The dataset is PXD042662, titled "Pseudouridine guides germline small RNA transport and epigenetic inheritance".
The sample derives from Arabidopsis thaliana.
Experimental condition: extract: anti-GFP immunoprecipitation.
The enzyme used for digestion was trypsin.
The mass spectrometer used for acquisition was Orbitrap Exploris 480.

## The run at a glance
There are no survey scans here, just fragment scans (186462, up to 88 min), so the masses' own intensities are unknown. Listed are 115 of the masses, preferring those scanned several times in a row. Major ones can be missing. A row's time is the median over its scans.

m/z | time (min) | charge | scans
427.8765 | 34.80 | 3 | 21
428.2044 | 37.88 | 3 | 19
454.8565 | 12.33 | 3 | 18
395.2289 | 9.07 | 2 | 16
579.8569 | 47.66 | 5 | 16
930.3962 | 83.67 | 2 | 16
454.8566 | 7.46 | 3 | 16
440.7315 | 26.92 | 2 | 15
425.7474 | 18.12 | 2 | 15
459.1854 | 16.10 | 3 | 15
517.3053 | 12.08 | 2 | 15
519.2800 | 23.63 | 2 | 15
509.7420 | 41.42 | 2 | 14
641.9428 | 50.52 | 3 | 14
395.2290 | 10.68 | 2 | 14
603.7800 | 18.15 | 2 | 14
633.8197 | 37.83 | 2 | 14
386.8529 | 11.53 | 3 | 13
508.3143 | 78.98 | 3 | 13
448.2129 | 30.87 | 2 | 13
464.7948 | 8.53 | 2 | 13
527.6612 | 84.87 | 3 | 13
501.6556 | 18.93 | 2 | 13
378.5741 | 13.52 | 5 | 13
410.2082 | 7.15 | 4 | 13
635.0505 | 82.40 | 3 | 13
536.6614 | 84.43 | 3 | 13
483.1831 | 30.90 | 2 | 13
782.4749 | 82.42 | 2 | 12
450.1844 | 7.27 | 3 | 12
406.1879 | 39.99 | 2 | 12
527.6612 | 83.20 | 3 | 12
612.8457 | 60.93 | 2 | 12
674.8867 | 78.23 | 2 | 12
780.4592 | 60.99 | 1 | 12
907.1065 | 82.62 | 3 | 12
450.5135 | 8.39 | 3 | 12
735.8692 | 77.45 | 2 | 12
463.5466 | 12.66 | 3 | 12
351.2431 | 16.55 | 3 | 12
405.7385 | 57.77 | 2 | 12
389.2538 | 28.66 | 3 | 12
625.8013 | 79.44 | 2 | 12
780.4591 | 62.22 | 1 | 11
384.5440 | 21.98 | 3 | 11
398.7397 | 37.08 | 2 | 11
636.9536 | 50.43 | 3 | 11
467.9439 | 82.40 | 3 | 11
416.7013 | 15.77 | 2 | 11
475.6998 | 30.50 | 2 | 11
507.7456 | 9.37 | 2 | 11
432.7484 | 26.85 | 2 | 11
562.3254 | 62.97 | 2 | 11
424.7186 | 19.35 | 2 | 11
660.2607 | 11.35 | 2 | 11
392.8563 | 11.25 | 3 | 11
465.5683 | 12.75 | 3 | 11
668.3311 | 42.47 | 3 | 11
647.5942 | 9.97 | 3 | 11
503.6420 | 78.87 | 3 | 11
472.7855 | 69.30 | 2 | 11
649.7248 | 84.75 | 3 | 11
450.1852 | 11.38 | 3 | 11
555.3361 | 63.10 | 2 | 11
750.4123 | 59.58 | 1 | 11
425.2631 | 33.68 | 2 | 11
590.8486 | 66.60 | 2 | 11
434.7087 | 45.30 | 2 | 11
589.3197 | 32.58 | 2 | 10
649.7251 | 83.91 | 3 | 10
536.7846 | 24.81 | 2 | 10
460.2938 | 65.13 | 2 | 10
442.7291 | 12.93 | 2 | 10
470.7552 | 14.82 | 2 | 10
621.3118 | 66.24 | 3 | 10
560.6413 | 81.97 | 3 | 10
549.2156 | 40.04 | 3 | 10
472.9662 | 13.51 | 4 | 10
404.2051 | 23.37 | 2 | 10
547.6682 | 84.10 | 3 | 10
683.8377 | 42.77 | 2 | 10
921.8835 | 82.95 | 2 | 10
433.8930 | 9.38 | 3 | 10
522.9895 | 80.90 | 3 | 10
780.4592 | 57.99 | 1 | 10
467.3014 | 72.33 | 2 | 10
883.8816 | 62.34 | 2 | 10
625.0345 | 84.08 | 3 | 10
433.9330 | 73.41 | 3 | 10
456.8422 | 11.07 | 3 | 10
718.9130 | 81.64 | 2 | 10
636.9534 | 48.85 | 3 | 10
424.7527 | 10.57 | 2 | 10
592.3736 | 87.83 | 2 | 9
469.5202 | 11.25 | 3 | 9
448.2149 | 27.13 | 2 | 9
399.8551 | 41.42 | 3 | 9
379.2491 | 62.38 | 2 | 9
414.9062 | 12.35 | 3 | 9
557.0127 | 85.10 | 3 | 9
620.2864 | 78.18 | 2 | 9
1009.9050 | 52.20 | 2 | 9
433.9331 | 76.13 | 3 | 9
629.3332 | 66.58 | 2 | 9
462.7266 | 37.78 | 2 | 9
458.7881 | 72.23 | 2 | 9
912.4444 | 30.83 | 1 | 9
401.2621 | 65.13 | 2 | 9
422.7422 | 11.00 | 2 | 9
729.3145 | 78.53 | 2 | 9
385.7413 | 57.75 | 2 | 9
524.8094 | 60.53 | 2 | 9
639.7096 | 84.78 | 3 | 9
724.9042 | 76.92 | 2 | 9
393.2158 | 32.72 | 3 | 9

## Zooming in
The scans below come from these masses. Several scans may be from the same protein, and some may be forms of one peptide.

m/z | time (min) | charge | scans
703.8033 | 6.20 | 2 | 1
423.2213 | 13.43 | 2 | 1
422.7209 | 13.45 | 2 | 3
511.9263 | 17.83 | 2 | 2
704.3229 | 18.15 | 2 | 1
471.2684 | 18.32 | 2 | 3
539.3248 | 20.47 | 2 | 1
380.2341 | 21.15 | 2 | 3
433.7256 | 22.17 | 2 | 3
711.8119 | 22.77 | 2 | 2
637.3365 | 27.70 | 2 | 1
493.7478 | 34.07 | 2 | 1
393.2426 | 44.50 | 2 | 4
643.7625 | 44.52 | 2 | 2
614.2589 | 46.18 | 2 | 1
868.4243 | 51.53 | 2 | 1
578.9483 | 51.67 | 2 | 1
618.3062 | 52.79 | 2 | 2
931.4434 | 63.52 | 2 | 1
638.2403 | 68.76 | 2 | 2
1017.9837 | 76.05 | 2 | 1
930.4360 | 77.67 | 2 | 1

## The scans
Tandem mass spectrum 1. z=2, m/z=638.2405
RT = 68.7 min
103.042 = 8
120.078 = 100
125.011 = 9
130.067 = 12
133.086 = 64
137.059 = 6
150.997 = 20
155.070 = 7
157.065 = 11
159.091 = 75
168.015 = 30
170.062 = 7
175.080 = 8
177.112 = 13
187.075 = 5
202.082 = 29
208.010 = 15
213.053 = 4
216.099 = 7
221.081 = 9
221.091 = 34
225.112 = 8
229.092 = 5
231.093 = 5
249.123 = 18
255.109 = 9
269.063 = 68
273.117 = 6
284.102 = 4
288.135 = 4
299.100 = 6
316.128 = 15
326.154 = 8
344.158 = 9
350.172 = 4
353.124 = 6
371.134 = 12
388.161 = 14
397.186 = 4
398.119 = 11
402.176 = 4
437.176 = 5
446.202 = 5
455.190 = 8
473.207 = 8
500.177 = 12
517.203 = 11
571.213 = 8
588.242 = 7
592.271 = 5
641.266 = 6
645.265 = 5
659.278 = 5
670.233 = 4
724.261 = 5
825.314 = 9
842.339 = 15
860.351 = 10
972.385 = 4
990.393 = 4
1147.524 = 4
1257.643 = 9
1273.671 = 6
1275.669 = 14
Interpretation: SNWEAGNTFTC[Methylthio]
Assignment confidence: firm, 99%
Peaks accounted for: 159.091 = W immonium, 168.015 = y1, 202.082 = b2, 216.099 = int(NT), 249.123 = int(TF), 269.063 = y2, 288.135 = int(WE-CO), 316.128 = int(WE), 344.158 = int(AGNT), 350.172 = int(TFT), 371.134 = b3-NH3, 388.161 = b3, 398.119 = y3-H2O, 500.177 = b4-NH3, 517.203 = b4, 571.213 = b5-NH3, 588.242 = b5, 645.265 = b6, 670.233 = y6-H2O, 842.339 = b8-H2O, 860.351 = b8, 990.393 = b9-NH3

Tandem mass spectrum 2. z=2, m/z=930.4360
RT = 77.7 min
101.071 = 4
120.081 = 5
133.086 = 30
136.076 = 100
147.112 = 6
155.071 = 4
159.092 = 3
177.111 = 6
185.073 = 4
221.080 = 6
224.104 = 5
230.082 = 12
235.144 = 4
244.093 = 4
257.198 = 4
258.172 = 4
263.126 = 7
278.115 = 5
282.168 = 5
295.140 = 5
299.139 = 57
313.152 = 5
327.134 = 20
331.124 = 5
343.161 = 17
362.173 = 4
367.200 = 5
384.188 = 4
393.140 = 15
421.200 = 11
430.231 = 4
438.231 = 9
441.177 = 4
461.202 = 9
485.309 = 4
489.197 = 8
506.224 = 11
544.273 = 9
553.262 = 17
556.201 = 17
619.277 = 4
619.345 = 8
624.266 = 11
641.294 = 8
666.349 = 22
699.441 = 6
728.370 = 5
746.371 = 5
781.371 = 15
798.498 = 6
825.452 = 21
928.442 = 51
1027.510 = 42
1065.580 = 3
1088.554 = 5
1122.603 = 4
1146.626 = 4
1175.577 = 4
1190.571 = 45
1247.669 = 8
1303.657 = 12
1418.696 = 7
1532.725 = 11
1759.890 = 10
Interpretation: YYNDLYVFDLDQYK as its M+1 isotope
Assignment confidence: firm, 99%
Peaks accounted for: 101.071 = Q immonium, 120.081 = F immonium, 136.076 = Y immonium, 147.112 = y1, 244.093 = int(DQ), 278.115 = int(YN), 299.139 = a2, 327.134 = b2, 343.161 = int(NDL), 362.173 = int(VFD), 393.140 = int(YND), 438.231 = y3, 441.177 = b3, 506.224 = int(YNDL), 553.262 = y4, 556.201 = b4, 666.349 = y5, 781.371 = y6, 928.442 = y7, 1027.510 = y8, 1190.571 = y9, 1303.657 = y10, 1418.696 = y11, 1532.725 = y12

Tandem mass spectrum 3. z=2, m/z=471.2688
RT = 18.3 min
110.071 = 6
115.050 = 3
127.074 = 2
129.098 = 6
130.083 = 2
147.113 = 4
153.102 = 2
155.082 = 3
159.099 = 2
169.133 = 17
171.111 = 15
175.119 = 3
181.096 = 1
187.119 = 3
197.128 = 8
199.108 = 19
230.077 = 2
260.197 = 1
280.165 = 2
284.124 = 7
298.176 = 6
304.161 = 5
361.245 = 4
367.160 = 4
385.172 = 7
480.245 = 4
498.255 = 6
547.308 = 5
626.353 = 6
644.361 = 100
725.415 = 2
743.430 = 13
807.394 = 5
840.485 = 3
Interpretation: TPVPGETLK
Assignment confidence: firm, 99%
Peaks accounted for: 147.113 = y1, 155.082 = int(PG), 169.133 = int(PV-CO), 171.111 = a2, 181.096 = b2-H2O, 197.128 = int(PV), 199.108 = b2, 260.197 = y2, 280.165 = b3-H2O, 284.124 = int(PGE), 298.176 = b3, 361.245 = y3, 385.172 = int(PGET), 480.245 = int(PVPGE), 498.255 = int(PGETL), 547.308 = y5, 626.353 = y6-H2O, 644.361 = y6, 725.415 = y7-H2O, 743.430 = y7, 840.485 = y8

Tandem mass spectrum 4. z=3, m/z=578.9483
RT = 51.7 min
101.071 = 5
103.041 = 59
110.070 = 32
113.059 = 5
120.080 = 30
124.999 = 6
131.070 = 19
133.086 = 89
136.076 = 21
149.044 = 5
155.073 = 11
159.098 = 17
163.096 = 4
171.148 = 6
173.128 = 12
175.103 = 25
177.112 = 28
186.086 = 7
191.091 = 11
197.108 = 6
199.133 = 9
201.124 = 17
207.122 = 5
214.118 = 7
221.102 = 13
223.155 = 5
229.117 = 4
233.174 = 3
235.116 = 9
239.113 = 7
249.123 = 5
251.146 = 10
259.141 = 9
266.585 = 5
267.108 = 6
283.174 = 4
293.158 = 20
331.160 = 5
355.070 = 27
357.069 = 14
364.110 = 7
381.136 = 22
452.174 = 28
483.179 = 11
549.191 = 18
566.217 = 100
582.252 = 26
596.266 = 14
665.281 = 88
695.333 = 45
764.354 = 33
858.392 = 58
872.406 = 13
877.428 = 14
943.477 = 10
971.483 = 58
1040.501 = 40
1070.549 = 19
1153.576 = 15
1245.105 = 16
Interpretation: VTDEHIYLVVNAGC[Methylthio]R
Assignment confidence: firm, 99%
Peaks accounted for: 110.070 = H immonium, 136.076 = Y immonium, 173.128 = a2, 186.086 = int(NA), 201.124 = b2, 214.118 = int(VN), 239.113 = int(EH-CO), 267.108 = int(EH), 364.110 = y3-NH3, 381.136 = y3, 452.174 = y4, 483.179 = int(TDEH), 549.191 = y5-NH3, 566.217 = y5, 582.252 = b5, 665.281 = y6, 695.333 = b6, 764.354 = y7, 858.392 = b7, 877.428 = y8, 971.483 = b8, 1040.501 = y9, 1070.549 = b9, 1153.576 = y10

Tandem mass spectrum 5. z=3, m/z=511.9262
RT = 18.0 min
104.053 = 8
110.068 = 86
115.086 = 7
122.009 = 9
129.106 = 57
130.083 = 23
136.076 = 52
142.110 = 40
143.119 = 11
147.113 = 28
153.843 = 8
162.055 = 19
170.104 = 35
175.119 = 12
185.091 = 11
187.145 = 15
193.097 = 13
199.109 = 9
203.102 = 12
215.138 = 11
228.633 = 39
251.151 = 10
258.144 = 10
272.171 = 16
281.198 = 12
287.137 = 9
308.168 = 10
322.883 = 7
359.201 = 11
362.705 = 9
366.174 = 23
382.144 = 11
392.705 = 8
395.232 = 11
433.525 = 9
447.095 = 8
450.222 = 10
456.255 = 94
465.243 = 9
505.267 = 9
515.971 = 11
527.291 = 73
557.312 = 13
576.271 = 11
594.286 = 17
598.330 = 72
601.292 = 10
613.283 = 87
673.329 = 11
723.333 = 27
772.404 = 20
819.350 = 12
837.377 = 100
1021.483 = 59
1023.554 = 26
Interpretation: EVHVEENVAAPSPR
Assignment confidence: firm, 99%
Peaks accounted for: 175.119 = y1, 228.633 = y4++, 272.171 = y2, 359.201 = y3, 366.174 = b3, 456.255 = y4, 465.243 = b4, 527.291 = y5, 576.271 = b5-H2O, 594.286 = b5, 598.330 = y6, 723.333 = b6, 819.350 = b7-H2O, 837.377 = b7

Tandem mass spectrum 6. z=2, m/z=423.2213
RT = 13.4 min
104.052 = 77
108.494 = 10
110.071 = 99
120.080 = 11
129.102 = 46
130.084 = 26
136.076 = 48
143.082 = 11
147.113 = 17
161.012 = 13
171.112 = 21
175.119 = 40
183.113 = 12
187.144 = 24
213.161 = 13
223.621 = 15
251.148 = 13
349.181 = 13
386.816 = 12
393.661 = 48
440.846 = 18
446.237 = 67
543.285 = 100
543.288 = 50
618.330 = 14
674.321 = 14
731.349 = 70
Interpretation: IGMPPSSR as its M+1 isotope
Assignment confidence: firm, 99%
Peaks accounted for: 104.052 = M immonium, 171.112 = b2, 175.119 = y1, 223.621 = y4++, 349.181 = y3, 446.237 = y4, 543.288 = y5, 674.321 = y6, 731.349 = y7

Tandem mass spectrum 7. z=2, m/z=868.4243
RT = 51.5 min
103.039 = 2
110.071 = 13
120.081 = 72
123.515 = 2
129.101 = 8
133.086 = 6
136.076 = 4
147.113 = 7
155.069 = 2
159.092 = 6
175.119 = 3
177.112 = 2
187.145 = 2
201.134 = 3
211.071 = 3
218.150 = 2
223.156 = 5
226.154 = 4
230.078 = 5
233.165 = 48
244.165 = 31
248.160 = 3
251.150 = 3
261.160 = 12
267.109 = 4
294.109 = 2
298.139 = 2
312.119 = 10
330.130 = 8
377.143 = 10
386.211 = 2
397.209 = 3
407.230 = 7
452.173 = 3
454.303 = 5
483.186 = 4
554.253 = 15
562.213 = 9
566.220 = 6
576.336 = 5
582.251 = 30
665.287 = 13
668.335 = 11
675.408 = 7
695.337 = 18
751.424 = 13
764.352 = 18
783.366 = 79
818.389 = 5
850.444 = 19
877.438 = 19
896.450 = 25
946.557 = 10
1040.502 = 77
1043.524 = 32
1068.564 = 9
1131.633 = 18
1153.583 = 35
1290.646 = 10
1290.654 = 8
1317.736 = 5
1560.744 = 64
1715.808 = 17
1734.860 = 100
Interpretation: VTDEHIYLVVNAGC[Methylthio]R as its M+1 isotope
Assignment confidence: firm, 99%
Peaks accounted for: 110.071 = H immonium, 136.076 = Y immonium, 175.119 = y1, 298.139 = b3-H2O, 452.173 = y4, 483.186 = int(TDEH), 554.253 = a5, 566.220 = y5, 582.251 = b5, 665.287 = y6, 695.337 = b6, 764.352 = y7, 818.389 = y14++, 877.438 = y8, 1040.502 = y9, 1153.583 = y10, 1290.646 = y11

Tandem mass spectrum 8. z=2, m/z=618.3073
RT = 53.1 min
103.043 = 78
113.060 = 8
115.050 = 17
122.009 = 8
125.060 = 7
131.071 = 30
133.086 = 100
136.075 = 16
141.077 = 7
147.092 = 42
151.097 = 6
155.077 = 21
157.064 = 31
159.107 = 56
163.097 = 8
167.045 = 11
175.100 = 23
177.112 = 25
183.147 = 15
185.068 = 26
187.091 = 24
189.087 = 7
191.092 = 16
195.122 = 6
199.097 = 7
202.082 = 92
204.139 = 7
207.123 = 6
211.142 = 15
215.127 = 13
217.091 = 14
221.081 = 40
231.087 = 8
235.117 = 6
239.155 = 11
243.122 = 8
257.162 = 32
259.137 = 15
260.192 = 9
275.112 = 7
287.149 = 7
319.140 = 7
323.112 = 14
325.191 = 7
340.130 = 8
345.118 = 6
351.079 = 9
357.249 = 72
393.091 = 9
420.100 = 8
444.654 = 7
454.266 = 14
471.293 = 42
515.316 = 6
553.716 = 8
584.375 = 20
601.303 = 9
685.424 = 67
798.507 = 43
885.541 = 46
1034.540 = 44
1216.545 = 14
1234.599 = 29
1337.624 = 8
Interpretation: SNC[Methylthio]SLTINPLK
Assignment confidence: firm, 99%
Peaks accounted for: 202.082 = b2, 351.079 = b3, 357.249 = y3, 420.100 = b4-H2O, 454.266 = y4-NH3, 471.293 = y4, 584.375 = y5, 685.424 = y6, 798.507 = y7, 885.541 = y8, 1034.540 = y9

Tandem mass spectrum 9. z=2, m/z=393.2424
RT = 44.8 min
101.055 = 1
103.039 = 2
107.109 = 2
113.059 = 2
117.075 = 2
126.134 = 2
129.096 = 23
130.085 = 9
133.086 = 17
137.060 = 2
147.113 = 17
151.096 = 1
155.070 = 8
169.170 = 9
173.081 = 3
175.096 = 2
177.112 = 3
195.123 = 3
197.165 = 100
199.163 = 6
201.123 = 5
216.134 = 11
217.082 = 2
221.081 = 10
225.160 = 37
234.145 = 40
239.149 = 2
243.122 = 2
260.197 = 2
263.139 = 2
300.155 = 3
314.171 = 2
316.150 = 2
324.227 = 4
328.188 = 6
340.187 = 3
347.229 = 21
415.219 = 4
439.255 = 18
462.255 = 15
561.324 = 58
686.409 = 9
Interpretation: [Delta:H(2)C(2)]-VVVDSLK
Assignment confidence: tentative, 40%
Other contenders: anything else (tentative, 60%)
Peaks accounted for: 130.085 = y1-NH3, 147.113 = y1, 197.165 = a2, 201.123 = int(SL), 225.160 = b2, 260.197 = y2, 314.171 = int(VVD), 316.150 = int(DSL), 324.227 = b3, 347.229 = y3, 415.219 = int(VDSL), 439.255 = b4, 462.255 = y4, 561.324 = y5

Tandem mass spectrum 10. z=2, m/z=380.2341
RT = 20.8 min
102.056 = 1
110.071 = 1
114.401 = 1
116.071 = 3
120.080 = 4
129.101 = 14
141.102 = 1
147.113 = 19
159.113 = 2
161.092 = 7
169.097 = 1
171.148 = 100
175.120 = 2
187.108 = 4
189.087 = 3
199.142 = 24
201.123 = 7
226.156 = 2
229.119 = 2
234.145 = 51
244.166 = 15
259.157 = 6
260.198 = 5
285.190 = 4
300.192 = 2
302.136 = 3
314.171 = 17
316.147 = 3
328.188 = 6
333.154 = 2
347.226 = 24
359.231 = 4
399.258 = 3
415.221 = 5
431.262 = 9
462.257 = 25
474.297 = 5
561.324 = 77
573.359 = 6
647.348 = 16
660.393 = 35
Interpretation: VVVDSLK
Assignment confidence: firm, 99%
Peaks accounted for: 129.101 = y1-H2O, 147.113 = y1, 171.148 = a2, 199.142 = b2, 201.123 = int(SL), 260.198 = y2, 302.136 = int(VDS), 314.171 = int(VVD), 347.226 = y3, 415.221 = int(VDSL), 462.257 = y4, 561.324 = y5, 660.393 = y6

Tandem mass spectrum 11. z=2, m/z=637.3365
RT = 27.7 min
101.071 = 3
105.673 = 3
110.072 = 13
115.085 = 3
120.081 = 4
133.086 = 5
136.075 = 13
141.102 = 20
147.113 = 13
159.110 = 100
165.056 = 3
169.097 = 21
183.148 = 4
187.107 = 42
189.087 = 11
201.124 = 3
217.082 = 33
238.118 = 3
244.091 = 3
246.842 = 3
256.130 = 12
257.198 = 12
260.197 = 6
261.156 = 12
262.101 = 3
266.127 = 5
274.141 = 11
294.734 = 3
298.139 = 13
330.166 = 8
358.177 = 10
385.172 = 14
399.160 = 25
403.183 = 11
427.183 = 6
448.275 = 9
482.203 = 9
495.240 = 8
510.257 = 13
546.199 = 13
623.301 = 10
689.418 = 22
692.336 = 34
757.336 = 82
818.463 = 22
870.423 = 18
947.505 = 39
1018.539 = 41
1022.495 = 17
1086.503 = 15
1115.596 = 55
Interpretation: SAPAEEGAISTLK
Assignment confidence: firm, 99%
Peaks accounted for: 147.113 = y1, 238.118 = b3-H2O, 256.130 = b3, 260.197 = y2, 298.139 = int(PAE), 427.183 = int(PAEE), 448.275 = y4, 689.418 = y7, 818.463 = y8, 947.505 = y9, 1018.539 = y10, 1115.596 = y11

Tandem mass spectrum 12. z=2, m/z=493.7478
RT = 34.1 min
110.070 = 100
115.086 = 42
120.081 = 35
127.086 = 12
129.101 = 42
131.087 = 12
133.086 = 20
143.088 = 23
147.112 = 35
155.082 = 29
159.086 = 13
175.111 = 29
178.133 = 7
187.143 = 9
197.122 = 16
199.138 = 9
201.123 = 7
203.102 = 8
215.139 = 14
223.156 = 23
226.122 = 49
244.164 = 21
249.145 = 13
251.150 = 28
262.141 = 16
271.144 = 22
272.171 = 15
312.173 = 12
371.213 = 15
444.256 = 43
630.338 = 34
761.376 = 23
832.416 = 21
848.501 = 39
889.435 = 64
Interpretation: PGAMWPTAR
Assignment confidence: firm, 99%
Peaks accounted for: 127.086 = a2, 155.082 = b2, 226.122 = b3, 444.256 = y4, 630.338 = y5, 761.376 = y6, 832.416 = y7, 889.435 = y8

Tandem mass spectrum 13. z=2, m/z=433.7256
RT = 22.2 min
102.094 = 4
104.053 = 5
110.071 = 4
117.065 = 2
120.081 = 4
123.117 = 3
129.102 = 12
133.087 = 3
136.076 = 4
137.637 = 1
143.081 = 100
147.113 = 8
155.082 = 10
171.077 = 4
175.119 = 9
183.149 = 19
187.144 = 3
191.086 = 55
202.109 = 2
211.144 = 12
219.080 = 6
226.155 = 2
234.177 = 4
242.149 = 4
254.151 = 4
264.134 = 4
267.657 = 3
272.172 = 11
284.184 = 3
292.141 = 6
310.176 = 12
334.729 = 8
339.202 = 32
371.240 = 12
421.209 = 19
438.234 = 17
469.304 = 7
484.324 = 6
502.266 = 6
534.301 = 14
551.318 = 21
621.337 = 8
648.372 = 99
Interpretation: SMPIQYK
Assignment confidence: firm, 98%
Peaks accounted for: 104.053 = M immonium, 129.102 = y1-H2O, 136.076 = Y immonium, 147.113 = y1, 183.149 = int(PI-CO), 191.086 = a2, 211.144 = int(PI), 219.080 = b2, 242.149 = int(IQ), 310.176 = y2, 339.202 = int(PIQ), 421.209 = y3-NH3, 438.234 = y3, 502.266 = int(PIQY), 551.318 = y4, 648.372 = y5

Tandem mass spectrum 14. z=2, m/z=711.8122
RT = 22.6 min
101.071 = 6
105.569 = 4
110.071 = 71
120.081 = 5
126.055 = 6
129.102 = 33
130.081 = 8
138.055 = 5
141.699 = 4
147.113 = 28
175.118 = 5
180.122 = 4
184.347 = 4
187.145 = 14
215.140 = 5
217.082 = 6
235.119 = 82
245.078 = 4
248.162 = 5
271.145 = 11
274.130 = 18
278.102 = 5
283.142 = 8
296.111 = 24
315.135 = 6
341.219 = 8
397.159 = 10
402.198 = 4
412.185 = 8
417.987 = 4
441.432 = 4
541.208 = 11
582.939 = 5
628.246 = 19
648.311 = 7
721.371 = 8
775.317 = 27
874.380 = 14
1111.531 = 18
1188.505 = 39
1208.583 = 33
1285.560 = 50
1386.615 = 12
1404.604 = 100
Interpretation: HPGQEVFSGSTC[Methylthio]K
Assignment confidence: firm, 99%
Peaks accounted for: 101.071 = Q immonium, 110.071 = H immonium, 120.081 = F immonium, 129.102 = y1-H2O, 147.113 = y1, 235.119 = b2, 274.130 = b3-H2O, 278.102 = y2-H2O, 283.142 = int(PGQ), 296.111 = y2, 397.159 = y3, 412.185 = int(PGQE), 541.208 = y5, 628.246 = y6, 648.311 = b6, 775.317 = y7, 874.380 = y8, 1188.505 = y11, 1285.560 = y12

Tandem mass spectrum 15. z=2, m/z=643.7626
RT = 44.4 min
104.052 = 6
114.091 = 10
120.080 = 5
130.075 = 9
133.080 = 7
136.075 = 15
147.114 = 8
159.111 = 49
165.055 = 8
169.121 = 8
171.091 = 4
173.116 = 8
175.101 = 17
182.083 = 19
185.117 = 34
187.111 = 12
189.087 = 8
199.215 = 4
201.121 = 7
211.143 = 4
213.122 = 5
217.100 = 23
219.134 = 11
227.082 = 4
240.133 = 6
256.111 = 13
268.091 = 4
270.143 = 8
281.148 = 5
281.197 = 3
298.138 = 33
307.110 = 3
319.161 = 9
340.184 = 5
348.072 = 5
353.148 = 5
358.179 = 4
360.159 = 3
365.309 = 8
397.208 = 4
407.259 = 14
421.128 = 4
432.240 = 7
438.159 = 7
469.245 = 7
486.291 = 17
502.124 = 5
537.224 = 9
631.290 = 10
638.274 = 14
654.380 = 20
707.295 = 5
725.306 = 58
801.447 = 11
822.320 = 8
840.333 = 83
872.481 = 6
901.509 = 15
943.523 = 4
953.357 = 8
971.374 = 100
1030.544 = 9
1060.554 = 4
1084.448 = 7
Interpretation: DSIMDSTVNC[Methylthio]R
Assignment confidence: firm, 99%
Peaks accounted for: 104.052 = M immonium, 189.087 = int(ST), 298.138 = b3-H2O, 360.159 = int(IMD), 421.128 = y3-NH3, 438.159 = y3, 537.224 = y4, 638.274 = y5, 707.295 = y6-H2O, 725.306 = y6, 822.320 = y7-H2O, 840.333 = y7, 953.357 = y8-H2O, 971.374 = y8, 1084.448 = y9

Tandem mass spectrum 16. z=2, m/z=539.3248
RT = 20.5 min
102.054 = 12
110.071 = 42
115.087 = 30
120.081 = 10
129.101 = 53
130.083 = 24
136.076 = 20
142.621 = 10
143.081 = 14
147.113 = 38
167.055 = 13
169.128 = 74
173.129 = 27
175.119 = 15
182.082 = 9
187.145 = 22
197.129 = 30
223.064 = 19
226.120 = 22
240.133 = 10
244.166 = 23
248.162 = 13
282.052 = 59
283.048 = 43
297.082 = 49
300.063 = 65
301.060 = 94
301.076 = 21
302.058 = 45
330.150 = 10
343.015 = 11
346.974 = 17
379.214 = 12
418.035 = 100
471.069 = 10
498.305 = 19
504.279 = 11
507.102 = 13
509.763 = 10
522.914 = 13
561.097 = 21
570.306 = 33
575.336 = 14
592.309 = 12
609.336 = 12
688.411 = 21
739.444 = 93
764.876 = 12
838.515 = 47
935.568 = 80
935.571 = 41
Interpretation: AAPVLQHLTK
Assignment confidence: firm, 99%
Peaks accounted for: 110.071 = H immonium, 115.087 = a2, 129.101 = y1-H2O, 143.081 = b2, 147.113 = y1, 240.133 = b3, 248.162 = y2, 498.305 = y4, 609.336 = y5-NH3, 688.411 = int(PVLQHL), 739.444 = y6, 838.515 = y7, 935.568 = y8

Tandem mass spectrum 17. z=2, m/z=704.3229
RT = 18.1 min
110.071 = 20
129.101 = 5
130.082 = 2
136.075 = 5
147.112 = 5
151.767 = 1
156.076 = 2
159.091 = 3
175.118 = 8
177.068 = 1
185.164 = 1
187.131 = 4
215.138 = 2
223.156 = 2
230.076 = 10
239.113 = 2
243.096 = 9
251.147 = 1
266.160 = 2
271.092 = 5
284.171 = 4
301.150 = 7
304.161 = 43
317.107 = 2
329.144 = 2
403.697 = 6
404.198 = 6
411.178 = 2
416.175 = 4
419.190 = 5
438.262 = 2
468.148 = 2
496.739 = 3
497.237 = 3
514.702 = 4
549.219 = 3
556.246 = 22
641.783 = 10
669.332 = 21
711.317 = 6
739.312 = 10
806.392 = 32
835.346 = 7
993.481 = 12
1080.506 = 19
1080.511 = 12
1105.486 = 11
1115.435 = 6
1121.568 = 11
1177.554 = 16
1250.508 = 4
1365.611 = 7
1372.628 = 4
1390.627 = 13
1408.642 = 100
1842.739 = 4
Interpretation: GGDVSWHIHDER
Assignment confidence: firm, 99%
Peaks accounted for: 110.071 = H immonium, 159.091 = W immonium, 175.118 = y1, 230.076 = b3, 301.150 = a4, 304.161 = y2, 329.144 = b4, 403.697 = y6++, 411.178 = int(SWH), 416.175 = b5, 419.190 = y3, 496.739 = y7++, 556.246 = y4, 669.332 = y5, 711.317 = a7, 739.312 = b7, 806.392 = y6

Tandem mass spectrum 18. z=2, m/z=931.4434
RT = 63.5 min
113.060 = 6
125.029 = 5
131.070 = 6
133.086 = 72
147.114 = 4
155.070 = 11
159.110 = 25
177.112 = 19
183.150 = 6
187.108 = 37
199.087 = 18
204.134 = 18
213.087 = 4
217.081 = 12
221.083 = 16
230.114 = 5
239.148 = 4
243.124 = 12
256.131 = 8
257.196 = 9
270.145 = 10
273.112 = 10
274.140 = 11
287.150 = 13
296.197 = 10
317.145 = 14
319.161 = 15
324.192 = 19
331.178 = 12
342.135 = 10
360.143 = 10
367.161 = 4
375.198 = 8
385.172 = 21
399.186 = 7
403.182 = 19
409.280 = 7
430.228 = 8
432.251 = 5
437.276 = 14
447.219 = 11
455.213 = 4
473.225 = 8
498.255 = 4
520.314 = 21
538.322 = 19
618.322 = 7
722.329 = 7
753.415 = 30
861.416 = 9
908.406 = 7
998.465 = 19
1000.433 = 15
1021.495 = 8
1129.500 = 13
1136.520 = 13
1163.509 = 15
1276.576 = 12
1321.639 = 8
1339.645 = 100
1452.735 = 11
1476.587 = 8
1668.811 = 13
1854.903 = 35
Interpretation: ETELILYGGEFYN[Deamidated]GQK
Assignment confidence: fair, 80%
Other contenders: anything else (speculative, 20%)
Peaks accounted for: 147.114 = y1, 213.087 = b2-H2O, 342.135 = b3-H2O, 360.143 = b3, 447.219 = y4, 455.213 = b4-H2O, 473.225 = b4, 1000.433 = y9, 1163.509 = y10, 1276.576 = y11

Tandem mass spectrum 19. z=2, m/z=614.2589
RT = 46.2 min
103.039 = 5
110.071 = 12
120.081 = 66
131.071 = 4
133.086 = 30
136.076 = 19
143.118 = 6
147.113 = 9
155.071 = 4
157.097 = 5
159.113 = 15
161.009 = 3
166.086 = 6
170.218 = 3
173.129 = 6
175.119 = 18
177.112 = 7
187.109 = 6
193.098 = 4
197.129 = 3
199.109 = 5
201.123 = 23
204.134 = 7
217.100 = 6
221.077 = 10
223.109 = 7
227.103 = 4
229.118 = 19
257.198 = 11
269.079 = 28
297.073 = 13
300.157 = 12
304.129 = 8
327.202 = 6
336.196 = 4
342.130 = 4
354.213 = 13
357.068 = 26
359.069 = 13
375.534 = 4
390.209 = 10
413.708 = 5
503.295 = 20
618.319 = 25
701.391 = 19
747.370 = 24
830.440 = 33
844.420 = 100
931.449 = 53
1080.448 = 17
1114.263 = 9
Interpretation: FC[Methylthio]SPEDLTNR
Assignment confidence: firm, 99%
Peaks accounted for: 120.081 = F immonium, 175.119 = y1, 199.109 = int(PE-CO), 201.123 = int(DL-CO), 227.103 = int(PE), 229.118 = int(DL), 269.079 = a2, 297.073 = b2, 342.130 = int(PED), 390.209 = y3, 413.708 = y7-H2O++, 503.295 = y4, 618.319 = y5, 747.370 = y6, 844.420 = y7, 931.449 = y8, 1080.448 = y9

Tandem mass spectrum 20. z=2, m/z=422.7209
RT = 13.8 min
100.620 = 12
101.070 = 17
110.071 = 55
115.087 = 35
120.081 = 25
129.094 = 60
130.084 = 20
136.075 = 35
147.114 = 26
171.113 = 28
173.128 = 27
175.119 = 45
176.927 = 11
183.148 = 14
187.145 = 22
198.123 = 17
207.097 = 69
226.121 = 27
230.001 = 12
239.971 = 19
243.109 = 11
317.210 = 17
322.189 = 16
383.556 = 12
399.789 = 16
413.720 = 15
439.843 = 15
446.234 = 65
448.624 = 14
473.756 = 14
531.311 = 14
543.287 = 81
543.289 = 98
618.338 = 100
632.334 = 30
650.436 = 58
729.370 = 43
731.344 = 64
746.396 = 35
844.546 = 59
Interpretation: IGMPPSSR
Assignment confidence: good, 85%
Other contenders: anything else (speculative, 15%)
Peaks accounted for: 171.113 = b2, 175.119 = y1, 413.720 = precursor-H2O++, 446.234 = y4, 543.289 = y5, 731.344 = y7

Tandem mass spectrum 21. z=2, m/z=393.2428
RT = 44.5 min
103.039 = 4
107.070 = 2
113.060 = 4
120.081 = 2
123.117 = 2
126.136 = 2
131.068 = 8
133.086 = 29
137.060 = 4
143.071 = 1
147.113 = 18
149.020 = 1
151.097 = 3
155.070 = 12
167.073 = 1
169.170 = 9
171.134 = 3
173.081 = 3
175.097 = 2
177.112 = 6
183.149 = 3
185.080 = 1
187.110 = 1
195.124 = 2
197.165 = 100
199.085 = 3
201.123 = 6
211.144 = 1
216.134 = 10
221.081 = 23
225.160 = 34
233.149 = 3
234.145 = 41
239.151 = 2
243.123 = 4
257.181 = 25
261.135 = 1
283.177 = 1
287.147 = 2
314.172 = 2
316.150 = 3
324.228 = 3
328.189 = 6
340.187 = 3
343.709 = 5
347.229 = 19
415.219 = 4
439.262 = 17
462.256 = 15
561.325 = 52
Against scan 10, the neutral mass is about 26.02 Da heavier. Recurring here: that scan's y1, y3, y4 and y5. Moved by the same mass: scan 10's b2 to 225.160.
Interpretation: [Delta:H(2)C(2)]-VVVDSLK
Assignment confidence: fair, 65%
Other contenders: [Delta:H(2)C(2)]-VVVDLSK (speculative, 10%); anything else (speculative, 25%)
Peaks accounted for (first sequence): 147.113 = y1, 197.165 = a2, 201.123 = int(SL), 225.160 = b2, 314.172 = int(VVD), 316.150 = int(DSL), 324.228 = b3, 347.229 = y3, 415.219 = int(VDSL), 462.256 = y4, 561.325 = y5

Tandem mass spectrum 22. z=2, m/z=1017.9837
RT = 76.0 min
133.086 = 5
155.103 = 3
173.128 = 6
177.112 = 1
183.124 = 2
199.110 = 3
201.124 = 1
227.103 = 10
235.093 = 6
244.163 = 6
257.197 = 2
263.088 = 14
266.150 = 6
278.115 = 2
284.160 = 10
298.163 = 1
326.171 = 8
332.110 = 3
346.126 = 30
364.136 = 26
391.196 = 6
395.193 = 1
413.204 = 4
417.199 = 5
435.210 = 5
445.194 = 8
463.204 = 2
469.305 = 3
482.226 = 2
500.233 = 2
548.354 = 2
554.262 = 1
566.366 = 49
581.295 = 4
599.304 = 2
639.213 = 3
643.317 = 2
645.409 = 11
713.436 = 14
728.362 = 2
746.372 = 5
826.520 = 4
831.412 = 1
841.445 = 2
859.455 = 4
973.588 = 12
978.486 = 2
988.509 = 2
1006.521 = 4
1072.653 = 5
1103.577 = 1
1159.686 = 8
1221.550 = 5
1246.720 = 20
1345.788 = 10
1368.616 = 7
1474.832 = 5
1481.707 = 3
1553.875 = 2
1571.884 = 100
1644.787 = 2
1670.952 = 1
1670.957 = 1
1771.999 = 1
Interpretation: NYLYIFGGEFTSPNQER
Assignment confidence: good, 90%
Peaks accounted for: 278.115 = b2, 391.196 = b3, 554.262 = b4, 643.317 = y5, 1221.550 = y11, 1368.616 = y12, 1481.707 = y13, 1644.787 = y14

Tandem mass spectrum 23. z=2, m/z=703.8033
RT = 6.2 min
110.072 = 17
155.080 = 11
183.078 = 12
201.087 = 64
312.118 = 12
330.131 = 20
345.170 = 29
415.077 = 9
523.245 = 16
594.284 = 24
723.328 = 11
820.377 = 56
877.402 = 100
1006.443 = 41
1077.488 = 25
Interpretation: AEEAEGPEASSSSR
Assignment confidence: firm, 99%
Peaks accounted for: 155.080 = int(GP), 183.078 = b2-H2O, 201.087 = b2, 312.118 = b3-H2O, 330.131 = b3, 523.245 = y5, 594.284 = y6, 723.328 = y7, 820.377 = y8, 877.402 = y9, 1006.443 = y10, 1077.488 = y11

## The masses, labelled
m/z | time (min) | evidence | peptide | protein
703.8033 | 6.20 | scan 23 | AEEAEGPEASSSSR | hypothetical protein (A0A7G2FJ54)
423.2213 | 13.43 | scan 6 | IGMPPSSR as its M+1 isotope | hypothetical protein (A0A7G2FJ54)
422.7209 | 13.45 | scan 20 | IGMPPSSR | hypothetical protein (A0A7G2FJ54)
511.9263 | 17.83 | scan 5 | EVHVEENVAAPSPR | hypothetical protein (A0A7G2FJ54)
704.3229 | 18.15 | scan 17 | GGDVSWHIHDER | GDCST
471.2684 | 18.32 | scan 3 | TPVPGETLK | hypothetical protein (A0A7G2FJ54)
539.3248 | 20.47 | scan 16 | AAPVLQHLTK | GDCST
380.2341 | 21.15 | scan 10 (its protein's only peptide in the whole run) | VVVDSLK | Gb|AAF69708.1 (Q9FLI6) (rests on one peptide)
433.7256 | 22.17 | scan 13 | SMPIQYK | GDCST
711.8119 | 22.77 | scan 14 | HPGQEVFSGSTC[Methylthio]K | AHA2 (or a close relative)
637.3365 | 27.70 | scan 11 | SAPAEEGAISTLK | At1g09640
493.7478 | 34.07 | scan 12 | PGAMWPTAR | hypothetical protein (A0A7G2FJ54)
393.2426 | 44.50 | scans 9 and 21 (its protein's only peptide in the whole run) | [Delta:H(2)C(2)]-VVVDSLK (uncertain) | Gb|AAF69708.1 (Q9FLI6), if the peptide is right (rests on one peptide)
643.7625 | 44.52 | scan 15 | DSIMDSTVNC[Methylthio]R | GDCST
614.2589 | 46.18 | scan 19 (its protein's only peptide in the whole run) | FC[Methylthio]SPEDLTNR | Nucleic acid-binding, OB-fold-like protein (Q93VB0) (rests on one peptide)
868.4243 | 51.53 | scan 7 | VTDEHIYLVVNAGC[Methylthio]R as its M+1 isotope | GDCST
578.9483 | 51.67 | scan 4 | VTDEHIYLVVNAGC[Methylthio]R | GDCST
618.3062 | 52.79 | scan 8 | SNC[Methylthio]SLTINPLK | hypothetical protein (A0A7G2FJ54)
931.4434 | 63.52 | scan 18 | ETELILYGGEFYN[Deamidated]GQK (uncertain) | hypothetical protein (A0A7G2FJ54), if the peptide is right
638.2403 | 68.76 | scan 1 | SNWEAGNTFTC[Methylthio] | -
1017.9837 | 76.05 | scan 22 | NYLYIFGGEFTSPNQER | hypothetical protein (A0A7G2FJ54)
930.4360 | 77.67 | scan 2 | YYNDLYVFDLDQYK as its M+1 isotope | hypothetical protein (A0A7G2FJ54)

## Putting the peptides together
- Scans 2, 3, 5, 6, 8, 12, 20, 22 and 23: 8 peptides of hypothetical protein (AT9943_LOCUS21802, A0A7G2FJ54). These scans cover residues 56-80, 135-151, 207-220, 228-236, 289-296, 545-553 and 609-622 of its 974 residues. Scan 18 may belong here too.
- Scans 4, 7, 13, 15, 16 and 17: 5 peptides of Aminomethyltransferase, mitochondrial (GDCST, O65396). These scans cover residues 59-76, 138-152, 170-181 and 191-200 of its 408 residues.